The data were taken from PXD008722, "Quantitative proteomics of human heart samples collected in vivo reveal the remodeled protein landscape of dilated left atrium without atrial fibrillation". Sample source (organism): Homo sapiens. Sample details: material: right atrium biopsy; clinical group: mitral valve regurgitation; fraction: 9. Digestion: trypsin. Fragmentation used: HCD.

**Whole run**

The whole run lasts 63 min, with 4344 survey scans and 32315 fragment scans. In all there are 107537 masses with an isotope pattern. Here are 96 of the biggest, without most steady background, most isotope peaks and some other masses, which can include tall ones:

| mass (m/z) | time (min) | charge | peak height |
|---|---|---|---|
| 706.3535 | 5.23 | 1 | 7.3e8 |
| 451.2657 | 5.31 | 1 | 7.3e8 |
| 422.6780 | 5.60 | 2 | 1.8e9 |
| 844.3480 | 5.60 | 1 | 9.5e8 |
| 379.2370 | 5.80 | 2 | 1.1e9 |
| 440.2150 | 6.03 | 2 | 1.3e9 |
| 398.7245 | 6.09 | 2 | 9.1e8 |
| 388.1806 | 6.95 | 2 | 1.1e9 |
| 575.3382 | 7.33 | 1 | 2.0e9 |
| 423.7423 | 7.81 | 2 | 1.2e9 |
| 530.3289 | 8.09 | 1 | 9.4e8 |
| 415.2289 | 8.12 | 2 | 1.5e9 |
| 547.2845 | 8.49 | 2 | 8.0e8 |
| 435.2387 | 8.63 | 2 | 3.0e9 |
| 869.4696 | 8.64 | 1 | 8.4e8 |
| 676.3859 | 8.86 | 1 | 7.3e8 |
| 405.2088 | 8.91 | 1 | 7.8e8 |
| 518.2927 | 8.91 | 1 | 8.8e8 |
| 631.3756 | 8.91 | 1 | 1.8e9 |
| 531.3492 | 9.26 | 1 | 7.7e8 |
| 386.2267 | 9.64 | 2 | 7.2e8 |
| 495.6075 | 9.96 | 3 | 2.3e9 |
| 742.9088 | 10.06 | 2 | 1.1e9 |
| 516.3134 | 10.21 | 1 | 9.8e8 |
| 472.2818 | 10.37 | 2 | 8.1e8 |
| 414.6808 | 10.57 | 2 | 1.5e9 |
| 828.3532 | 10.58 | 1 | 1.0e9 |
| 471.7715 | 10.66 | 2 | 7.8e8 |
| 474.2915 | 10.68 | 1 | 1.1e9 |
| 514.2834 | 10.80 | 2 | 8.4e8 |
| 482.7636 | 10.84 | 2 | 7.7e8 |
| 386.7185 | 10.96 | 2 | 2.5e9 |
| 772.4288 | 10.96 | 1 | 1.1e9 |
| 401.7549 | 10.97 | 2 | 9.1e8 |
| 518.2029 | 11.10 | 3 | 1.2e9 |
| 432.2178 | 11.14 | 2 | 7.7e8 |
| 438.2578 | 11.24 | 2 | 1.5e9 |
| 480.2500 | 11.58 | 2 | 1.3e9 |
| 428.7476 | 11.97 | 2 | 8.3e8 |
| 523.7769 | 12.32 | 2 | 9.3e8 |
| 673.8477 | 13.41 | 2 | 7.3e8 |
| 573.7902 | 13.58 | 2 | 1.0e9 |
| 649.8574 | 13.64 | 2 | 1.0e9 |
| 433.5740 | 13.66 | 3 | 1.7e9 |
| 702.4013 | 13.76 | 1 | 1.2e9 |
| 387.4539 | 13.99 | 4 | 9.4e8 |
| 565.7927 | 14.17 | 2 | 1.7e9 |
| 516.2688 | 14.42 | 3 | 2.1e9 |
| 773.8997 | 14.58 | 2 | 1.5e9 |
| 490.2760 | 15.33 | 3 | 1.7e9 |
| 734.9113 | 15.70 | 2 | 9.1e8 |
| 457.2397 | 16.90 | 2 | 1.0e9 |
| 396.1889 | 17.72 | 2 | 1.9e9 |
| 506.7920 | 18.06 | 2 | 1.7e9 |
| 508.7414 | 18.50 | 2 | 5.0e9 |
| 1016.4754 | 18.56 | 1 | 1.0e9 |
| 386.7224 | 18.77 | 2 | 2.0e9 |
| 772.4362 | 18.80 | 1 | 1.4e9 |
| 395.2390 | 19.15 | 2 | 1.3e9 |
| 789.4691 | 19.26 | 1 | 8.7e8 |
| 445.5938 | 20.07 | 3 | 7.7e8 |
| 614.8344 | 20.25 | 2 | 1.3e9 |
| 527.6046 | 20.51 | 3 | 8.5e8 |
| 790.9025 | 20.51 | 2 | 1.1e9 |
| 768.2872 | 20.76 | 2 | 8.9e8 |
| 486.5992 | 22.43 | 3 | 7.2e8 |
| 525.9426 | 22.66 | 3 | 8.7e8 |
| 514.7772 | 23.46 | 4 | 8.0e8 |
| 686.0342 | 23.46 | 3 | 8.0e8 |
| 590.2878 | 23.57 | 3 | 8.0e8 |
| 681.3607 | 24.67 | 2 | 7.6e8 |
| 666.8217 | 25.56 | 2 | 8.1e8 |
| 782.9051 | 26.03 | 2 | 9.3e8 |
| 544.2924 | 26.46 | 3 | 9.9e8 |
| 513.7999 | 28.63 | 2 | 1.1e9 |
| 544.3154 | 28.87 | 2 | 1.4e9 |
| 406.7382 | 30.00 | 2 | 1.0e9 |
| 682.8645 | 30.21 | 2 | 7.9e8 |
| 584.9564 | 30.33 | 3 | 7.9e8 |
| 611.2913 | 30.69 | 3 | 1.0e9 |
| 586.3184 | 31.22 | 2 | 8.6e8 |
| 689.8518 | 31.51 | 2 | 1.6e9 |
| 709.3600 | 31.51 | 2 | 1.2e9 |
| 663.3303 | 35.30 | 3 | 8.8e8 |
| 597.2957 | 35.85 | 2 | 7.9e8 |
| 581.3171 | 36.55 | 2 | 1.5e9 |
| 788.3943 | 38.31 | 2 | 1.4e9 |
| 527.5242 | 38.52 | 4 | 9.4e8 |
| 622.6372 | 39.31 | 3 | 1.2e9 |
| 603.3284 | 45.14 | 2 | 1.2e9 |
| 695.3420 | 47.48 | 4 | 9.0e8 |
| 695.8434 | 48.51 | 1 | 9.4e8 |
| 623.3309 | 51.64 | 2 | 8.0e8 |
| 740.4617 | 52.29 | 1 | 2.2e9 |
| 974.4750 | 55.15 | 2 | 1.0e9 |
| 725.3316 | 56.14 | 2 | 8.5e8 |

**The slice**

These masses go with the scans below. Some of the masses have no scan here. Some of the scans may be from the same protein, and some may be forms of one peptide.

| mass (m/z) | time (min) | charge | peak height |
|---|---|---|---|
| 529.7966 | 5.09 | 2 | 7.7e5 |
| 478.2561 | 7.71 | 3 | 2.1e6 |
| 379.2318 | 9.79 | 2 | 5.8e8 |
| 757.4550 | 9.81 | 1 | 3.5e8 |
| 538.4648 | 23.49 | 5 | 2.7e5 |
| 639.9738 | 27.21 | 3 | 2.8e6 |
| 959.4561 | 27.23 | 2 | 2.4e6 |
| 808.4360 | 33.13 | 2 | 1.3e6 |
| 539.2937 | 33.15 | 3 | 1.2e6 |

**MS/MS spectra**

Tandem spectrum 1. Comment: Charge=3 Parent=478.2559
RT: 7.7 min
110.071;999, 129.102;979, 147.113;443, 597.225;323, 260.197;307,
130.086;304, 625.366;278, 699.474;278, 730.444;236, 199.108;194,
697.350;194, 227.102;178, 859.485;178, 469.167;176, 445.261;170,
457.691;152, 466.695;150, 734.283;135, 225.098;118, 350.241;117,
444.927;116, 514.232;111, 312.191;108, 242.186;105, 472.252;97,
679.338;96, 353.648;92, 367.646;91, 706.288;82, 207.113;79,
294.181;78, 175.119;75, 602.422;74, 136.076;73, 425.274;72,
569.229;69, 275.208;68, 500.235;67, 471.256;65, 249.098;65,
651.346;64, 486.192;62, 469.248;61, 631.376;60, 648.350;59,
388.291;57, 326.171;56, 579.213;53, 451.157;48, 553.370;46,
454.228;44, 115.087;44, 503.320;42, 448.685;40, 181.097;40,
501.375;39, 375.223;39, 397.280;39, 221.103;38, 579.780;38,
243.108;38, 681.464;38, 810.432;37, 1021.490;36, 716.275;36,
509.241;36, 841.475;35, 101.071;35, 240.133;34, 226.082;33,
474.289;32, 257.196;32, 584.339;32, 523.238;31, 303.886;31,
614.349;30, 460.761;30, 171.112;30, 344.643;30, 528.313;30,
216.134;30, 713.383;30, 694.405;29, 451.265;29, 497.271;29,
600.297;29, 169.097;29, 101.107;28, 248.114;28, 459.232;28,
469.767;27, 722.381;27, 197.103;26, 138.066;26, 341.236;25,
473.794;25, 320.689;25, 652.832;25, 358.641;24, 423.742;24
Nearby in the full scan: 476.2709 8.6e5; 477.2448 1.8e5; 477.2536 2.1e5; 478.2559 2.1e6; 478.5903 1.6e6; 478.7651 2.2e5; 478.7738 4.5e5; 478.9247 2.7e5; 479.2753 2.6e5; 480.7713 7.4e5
Ranking: {"HSEDQHPTILKK": "99%"}
Peak labels:
ion	m/z
immonium H	110.071
y1-H2O	129.102
y1	147.113
b5	597.225
y1-NH3	130.086
y6	699.474
internal-PT	199.108
b4	469.167
b8-H2O++	457.691
b8++	466.695
b6	734.283
b2	225.098
y6++	350.241
b9-H2O++	514.232
internal-PTI	312.191
internal-LK	242.186
p-H2O+++	472.252
b6++	367.646
a6	706.288
internal-PTI-H2O	294.181
y5	602.422
internal-PTIL	425.274
a5	569.229
y2	275.208
y11++	648.350
y3	388.291
b5-H2O	579.213
b4-H2O	451.157
internal-PTILK	553.370
internal-PT-H2O	181.097
y4	501.375
b10++	579.780
y6-H2O	681.464
b6-H2O	716.275
immonium Q	101.071
b4-H2O++	226.082
y8-NH3++	474.289
y2-H2O	257.196
b9++	523.238
internal-PT-CO	171.112
immonium K	101.107
a2	197.103
y6-H2O++	341.236
y8-H2O++	473.794
b6-H2O++	358.641

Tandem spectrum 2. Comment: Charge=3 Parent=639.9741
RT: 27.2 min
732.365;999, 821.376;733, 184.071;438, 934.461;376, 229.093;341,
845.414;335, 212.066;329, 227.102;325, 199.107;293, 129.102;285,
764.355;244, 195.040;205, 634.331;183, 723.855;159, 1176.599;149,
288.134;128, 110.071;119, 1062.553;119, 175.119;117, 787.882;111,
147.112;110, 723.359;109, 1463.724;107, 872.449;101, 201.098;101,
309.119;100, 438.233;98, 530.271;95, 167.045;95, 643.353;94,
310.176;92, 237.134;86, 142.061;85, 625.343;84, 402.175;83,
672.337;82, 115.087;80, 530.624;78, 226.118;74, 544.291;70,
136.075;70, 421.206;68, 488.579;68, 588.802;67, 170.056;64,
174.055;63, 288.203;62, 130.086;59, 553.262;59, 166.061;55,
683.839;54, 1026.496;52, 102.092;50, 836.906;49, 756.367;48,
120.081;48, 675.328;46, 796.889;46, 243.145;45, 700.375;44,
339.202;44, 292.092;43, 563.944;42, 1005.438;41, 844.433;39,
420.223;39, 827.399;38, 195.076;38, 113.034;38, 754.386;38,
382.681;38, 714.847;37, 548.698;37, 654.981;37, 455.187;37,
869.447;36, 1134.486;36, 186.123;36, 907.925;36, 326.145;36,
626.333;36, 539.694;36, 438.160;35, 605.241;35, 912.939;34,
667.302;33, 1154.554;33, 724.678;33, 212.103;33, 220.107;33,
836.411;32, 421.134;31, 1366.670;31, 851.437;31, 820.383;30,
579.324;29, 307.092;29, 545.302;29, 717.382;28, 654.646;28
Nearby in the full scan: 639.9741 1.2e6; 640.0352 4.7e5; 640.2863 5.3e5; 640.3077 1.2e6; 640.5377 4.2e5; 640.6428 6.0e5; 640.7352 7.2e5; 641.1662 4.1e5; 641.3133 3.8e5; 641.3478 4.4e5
Ranking: {"NNPEPW[Trp->Kynurenin]NKLGPNDQYK": "90%"}
Peak labels:
ion	m/z
y12++	732.365
y7	821.376
y8	934.461
b2	229.093
y14++	845.414
b2-NH3	212.066
internal-PE	227.102
internal-PE-CO	199.107
y1-H2O	129.102
y6	764.355
y12-NH3++	723.855
y10	1176.599
internal-PW[Trp->Kynurenin]	288.134
y9	1062.553
y13-H2O++	787.882
y1	147.112
y12-H2O++	723.359
y12	1463.724
a2	201.098
b3-NH3	309.119
y3	438.233
internal-PW[Trp->Kynurenin]NK	530.271
internal-PW[Trp->Kynurenin]NKL	643.353
y2	310.176
internal-PW[Trp->Kynurenin]N	402.175
immonium Y	136.075
y3-NH3	421.206
y10++	588.802
y1-NH3	130.086
y4	553.262
y11++	683.839
y14-NH3++	836.906
internal-PEPW[Trp->Kynurenin]NK	756.367
y11-NH3++	675.328
y13++	796.889
internal-NK	243.145
internal-PW[Trp->Kynurenin]NKLG	700.375
y14+++	563.944
y3-H2O	420.223
y6++	382.681
b4	455.187
b3	326.145
b4-NH3	438.160
y5	667.302
b10	1154.554
internal-NP	212.103
y14-H2O++	836.411
y11	1366.670

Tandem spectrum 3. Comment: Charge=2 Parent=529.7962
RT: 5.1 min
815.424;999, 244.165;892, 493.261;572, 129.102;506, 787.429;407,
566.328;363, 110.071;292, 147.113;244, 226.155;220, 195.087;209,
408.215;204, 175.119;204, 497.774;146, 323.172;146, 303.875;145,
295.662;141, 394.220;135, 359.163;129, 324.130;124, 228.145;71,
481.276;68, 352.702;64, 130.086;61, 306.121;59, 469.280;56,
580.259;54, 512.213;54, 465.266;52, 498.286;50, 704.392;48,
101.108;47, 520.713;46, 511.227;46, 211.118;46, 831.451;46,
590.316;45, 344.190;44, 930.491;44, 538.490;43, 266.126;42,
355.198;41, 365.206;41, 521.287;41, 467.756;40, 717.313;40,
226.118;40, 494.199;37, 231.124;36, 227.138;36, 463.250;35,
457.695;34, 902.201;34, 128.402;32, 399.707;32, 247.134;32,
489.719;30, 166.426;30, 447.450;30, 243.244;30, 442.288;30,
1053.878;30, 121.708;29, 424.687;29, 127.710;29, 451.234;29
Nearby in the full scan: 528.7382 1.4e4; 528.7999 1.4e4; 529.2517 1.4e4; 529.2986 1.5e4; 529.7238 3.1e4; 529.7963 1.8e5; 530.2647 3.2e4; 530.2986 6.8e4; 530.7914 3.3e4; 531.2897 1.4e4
Ranking: {"ARHQPPQPK": "99%"}
Peak labels:
ion	m/z
b7	815.424
y2	244.165
b4	493.261
y1-H2O	129.102
a7	787.429
y5	566.328
immonium H	110.071
y1	147.113
y2-H2O	226.155
b7++	408.215
internal-QPP	323.172
b5++	295.662
b2	228.145
y1-NH3	130.086
y4	469.280
a4	465.266
immonium K	101.108
b2-NH3	211.118
y7	831.451
b5	590.316
b6++	344.190
internal-HQ	266.126
y3-NH3	355.198
b3	365.206
p-NH3++	521.287
internal-QP	226.118
y2-NH3	227.138
b7-NH3++	399.707
b4++	247.134

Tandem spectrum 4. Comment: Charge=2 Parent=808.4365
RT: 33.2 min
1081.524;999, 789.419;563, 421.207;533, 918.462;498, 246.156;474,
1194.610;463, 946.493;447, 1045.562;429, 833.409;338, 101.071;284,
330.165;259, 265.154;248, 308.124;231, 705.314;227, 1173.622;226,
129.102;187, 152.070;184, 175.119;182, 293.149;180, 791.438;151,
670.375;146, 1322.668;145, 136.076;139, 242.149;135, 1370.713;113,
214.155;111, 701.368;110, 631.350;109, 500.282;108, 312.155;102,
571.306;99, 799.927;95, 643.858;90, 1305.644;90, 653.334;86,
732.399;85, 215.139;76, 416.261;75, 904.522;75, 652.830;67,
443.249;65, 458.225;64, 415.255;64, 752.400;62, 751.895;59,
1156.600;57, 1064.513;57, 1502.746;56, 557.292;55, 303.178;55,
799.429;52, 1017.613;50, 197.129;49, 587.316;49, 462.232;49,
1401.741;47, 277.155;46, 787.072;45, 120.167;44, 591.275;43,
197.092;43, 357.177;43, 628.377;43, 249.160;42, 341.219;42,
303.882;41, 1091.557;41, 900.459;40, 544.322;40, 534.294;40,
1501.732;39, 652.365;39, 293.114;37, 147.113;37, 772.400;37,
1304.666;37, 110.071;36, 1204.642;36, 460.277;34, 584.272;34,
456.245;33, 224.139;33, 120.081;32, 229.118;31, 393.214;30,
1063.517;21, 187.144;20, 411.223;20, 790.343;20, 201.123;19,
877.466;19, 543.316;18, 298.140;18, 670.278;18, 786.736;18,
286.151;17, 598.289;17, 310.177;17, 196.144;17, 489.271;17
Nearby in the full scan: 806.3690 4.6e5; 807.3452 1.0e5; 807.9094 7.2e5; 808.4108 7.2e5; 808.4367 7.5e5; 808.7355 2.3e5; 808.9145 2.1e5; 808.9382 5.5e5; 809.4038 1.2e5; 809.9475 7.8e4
Ranking: {"LTDLQVIKNETDAR": "99%"}
Peak labels:
ion	m/z
y2	246.156
y8	946.493
y9	1045.562
y7	833.409
immonium Q	101.071
b3	330.165
y6	705.314
y10	1173.622
y1	175.119
b6	670.375
b12	1370.713
y12++	701.368
b3-H2O	312.155
b5	571.306
p-NH3++	799.927
y11++	643.858
b2	215.139
b4	443.249
internal-TDLQ	458.225
a4	415.255
y13++ iso1	752.400
y13++	751.895
y10-NH3	1156.600
p-H2O++	799.429
b2-H2O	197.129
y10++	587.316
y4	462.232
y12	1401.741
y5	591.275
internal-DLQ	357.177
internal-LQV	341.219
b6-H2O	652.365
internal-DLQV	456.245
a2	187.144
a5	543.316

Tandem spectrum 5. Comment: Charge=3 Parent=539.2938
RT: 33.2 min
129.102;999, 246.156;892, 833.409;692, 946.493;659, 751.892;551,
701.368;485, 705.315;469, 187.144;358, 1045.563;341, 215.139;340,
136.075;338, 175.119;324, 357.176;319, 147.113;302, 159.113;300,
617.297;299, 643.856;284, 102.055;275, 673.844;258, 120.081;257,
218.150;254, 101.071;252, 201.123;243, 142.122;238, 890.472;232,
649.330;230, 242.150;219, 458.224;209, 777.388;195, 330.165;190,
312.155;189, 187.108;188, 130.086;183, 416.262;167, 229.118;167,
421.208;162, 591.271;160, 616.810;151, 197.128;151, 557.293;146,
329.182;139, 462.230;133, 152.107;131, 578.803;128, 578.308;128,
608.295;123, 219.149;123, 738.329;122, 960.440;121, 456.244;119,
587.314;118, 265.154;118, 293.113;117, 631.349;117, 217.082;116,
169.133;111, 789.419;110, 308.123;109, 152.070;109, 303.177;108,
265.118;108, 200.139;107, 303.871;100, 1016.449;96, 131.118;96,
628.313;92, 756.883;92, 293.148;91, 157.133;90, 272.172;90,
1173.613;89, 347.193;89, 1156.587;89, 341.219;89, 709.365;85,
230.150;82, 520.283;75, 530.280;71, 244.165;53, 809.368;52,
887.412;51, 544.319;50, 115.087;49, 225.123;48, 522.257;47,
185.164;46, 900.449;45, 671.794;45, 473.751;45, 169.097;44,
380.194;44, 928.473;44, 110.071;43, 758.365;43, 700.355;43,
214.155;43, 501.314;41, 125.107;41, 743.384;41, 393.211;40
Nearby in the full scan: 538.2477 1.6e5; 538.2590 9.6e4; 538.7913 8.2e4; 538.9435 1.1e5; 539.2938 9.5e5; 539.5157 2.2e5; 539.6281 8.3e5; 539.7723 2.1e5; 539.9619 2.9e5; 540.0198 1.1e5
Same neutral mass as scan 4, in a different charge state and at about the same time. Shared peaks include scan 4's y7, y8, y9, y10, y10++, y11++, y12++ and y13++.
Ranking: {"LTDLQVIKNETDAR": "99%"}
Peak labels:
ion	m/z
y2	246.156
y7	833.409
y8	946.493
y13++	751.892
y12++	701.368
y6	705.315
a2	187.144
y9	1045.563
b2	215.139
y1	175.119
internal-DLQ	357.176
y11++	643.856
immonium E	102.055
immonium Q	101.071
internal-TDLQ	458.224
b3	330.165
b3-H2O	312.155
y5	591.271
b2-H2O	197.128
y4	462.230
y10-NH3++	578.803
y10-H2O++	578.308
internal-DLQV	456.244
y10++	587.314
y10	1173.613
y10-NH3	1156.587
internal-LQV	341.219
y8++	473.751
y13-NH3++	743.384

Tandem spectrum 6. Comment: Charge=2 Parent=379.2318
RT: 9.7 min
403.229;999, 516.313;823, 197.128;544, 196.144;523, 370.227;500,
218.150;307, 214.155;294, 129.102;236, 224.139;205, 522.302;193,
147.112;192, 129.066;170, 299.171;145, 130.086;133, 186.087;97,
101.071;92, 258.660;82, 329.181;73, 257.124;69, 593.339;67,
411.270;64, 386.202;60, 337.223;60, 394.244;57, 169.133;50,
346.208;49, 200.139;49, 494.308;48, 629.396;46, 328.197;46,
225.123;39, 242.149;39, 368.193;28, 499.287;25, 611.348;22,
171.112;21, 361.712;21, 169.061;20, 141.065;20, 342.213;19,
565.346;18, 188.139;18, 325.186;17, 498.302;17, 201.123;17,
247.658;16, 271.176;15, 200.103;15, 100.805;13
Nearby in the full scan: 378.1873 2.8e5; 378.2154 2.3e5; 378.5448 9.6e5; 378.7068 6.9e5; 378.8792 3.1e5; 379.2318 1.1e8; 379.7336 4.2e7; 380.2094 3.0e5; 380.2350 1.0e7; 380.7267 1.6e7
Ranking: {"QIIGQAK": "99%"}
Peak labels:
ion	m/z
y4	403.229
y5	516.313
p-H2O++	370.227
y2	218.150
a2	214.155
y1-H2O	129.102
b2-H2O	224.139
b5-H2O	522.302
y1	147.112
internal-IGQ	299.171
y1-NH3	130.086
internal-GQ	186.087
a1	101.071
y5++	258.660
y3-NH3	329.181
internal-GQA	257.124
b6-H2O	593.339
y4-NH3	386.202
b3-H2O	337.223
b4-H2O	394.244
y3	346.208
y2-H2O	200.139
y6	629.396
y3-H2O	328.197
b2-NH3	225.123
b2	242.149
y5-NH3	499.287
b6	611.348
internal-IG	171.112
y2-NH3	201.123
internal-QA	200.103

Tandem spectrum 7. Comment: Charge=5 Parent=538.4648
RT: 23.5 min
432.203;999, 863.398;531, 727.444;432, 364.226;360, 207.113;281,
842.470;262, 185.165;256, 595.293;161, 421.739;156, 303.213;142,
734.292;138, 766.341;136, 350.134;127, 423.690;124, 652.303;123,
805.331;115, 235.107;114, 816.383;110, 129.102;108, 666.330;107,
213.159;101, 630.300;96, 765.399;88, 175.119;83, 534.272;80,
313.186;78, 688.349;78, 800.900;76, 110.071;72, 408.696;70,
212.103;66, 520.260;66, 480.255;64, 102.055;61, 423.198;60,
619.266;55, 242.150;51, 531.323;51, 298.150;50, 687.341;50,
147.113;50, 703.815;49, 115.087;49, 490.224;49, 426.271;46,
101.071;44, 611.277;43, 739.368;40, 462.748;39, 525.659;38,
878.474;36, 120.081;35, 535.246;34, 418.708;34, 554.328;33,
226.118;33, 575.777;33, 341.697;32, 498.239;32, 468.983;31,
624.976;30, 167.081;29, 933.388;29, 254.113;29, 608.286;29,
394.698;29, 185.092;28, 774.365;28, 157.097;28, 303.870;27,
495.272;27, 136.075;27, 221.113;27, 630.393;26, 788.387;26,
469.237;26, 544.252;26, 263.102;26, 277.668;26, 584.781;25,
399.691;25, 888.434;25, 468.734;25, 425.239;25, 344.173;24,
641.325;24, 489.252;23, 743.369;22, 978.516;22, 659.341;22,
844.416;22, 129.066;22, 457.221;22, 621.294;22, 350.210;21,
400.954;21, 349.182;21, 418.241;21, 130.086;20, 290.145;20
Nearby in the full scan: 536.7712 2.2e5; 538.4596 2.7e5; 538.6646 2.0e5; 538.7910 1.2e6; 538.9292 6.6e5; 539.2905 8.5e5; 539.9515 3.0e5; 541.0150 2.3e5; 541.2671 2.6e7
Ranking: {"KRGESEEPSSPQSLC[Carbamidomethyl]HLVAPGHER isolated at M+1": "99%"}
Peak labels:
ion	m/z
y5	595.293
b7	816.383
y6	666.330
y7	765.399
y1	175.119
y14+++	534.272
y12++	688.349
y14++	800.900
immonium H	110.071
b7++	408.696
immonium E	102.055
y5++	298.150
b6	687.341
immonium Q	101.071
y8	878.474
b10-H2O++	535.246
y4	498.239
y3++	221.113
a7	788.387
b10++	544.252
b7-H2O++	399.691
b6++	344.173
y13-H2O++	743.369
a6	659.341
y15++	844.416
b8++	457.221

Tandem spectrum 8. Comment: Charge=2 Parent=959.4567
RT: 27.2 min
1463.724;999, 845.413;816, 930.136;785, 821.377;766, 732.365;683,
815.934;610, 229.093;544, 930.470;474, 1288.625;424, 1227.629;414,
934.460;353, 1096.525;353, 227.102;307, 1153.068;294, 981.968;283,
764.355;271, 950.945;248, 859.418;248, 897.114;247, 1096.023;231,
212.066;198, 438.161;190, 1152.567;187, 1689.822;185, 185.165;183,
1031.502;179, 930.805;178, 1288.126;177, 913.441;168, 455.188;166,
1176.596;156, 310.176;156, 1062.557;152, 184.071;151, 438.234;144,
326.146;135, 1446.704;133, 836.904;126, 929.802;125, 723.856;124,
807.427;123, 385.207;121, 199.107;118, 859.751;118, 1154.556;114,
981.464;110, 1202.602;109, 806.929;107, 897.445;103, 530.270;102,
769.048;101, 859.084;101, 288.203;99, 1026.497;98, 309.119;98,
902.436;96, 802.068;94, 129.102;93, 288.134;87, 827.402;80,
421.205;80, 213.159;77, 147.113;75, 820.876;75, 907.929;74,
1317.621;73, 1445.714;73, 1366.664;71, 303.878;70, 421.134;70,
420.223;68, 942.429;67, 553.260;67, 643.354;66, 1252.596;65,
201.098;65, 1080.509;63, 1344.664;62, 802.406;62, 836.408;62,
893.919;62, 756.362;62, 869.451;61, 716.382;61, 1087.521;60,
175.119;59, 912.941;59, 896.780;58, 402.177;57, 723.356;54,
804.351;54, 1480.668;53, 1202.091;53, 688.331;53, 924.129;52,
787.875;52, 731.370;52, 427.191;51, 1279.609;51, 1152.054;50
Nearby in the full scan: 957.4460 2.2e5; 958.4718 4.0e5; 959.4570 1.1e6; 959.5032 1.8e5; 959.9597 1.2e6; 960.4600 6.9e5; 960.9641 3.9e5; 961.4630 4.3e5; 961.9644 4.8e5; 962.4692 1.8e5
Same neutral mass as scan 2, at another charge and at about the same time. Shared peaks include that scan's y7, y8, y9, y10, y11, y12, y12++ and y14++.
Ranking: {"NNPEPW[Trp->Kynurenin]NKLGPNDQYK": "90%"}
Peak labels:
ion	m/z
y12	1463.724
y14++	845.413
y7	821.377
y12++	732.365
b2	229.093
y8	934.460
internal-PE	227.102
y6	764.355
p-NH3++	950.945
b2-NH3	212.066
b4-NH3	438.161
y14	1689.822
b4	455.188
y10	1176.596
y2	310.176
y9	1062.557
y3	438.234
b3	326.146
y12-NH3	1446.704
y14-NH3++	836.904
y12-NH3++	723.856
internal-PE-CO	199.107
b10	1154.556
internal-PW[Trp->Kynurenin]NK	530.270
b3-NH3	309.119
y15++	902.436
y1-H2O	129.102
internal-PW[Trp->Kynurenin]	288.134
y3-NH3	421.205
y1	147.113
y12-H2O	1445.714
y11	1366.664
y3-H2O	420.223
y4	553.260
internal-PW[Trp->Kynurenin]NKL	643.354
a2	201.098
b9-NH3	1080.509
y14-H2O++	836.408
y15-NH3++	893.919
internal-PEPW[Trp->Kynurenin]NK	756.362
internal-PW[Trp->Kynurenin]N	402.177
y12-H2O++	723.356
y7-NH3	804.351
b13	1480.668
y13-H2O++	787.875
a4	427.191

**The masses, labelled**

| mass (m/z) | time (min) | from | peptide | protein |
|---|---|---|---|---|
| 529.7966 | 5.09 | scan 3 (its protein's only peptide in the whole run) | ARHQPPQPK | PAIP1 (rests on one peptide) |
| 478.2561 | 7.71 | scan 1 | HSEDQHPTILKK | SYNE2 |
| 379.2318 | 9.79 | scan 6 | QIIGQAK | NDUFA4 |
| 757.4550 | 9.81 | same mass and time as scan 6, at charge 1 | QIIGQAK | NDUFA4 |
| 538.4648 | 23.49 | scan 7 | KRGESEEPSSPQSLC[Carbamidomethyl]HLVAPGHER isolated at M+1 | SYNE2 |
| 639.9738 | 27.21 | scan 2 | NNPEPW[Trp->Kynurenin]NKLGPNDQYK | NDUFA4 |
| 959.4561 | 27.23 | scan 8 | NNPEPW[Trp->Kynurenin]NKLGPNDQYK | NDUFA4 |
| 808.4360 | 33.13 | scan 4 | LTDLQVIKNETDAR | SYNE2 |
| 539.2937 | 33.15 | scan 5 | LTDLQVIKNETDAR | SYNE2 |

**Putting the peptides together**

- Scans 1, 4, 5 and 7: 3 peptides of Nesprin-2 (SYNE2, Q8WXH0). These scans cover residues 1156-1169, 4337-4348 and 6380-6403 of its 6885 residues.
- Scans 2, 6 and 8: 2 peptides of Cytochrome c oxidase subunit NDUFA4 (NDUFA4, O00483). These scans cover residues 4-10 and 48-63 of its 81 residues.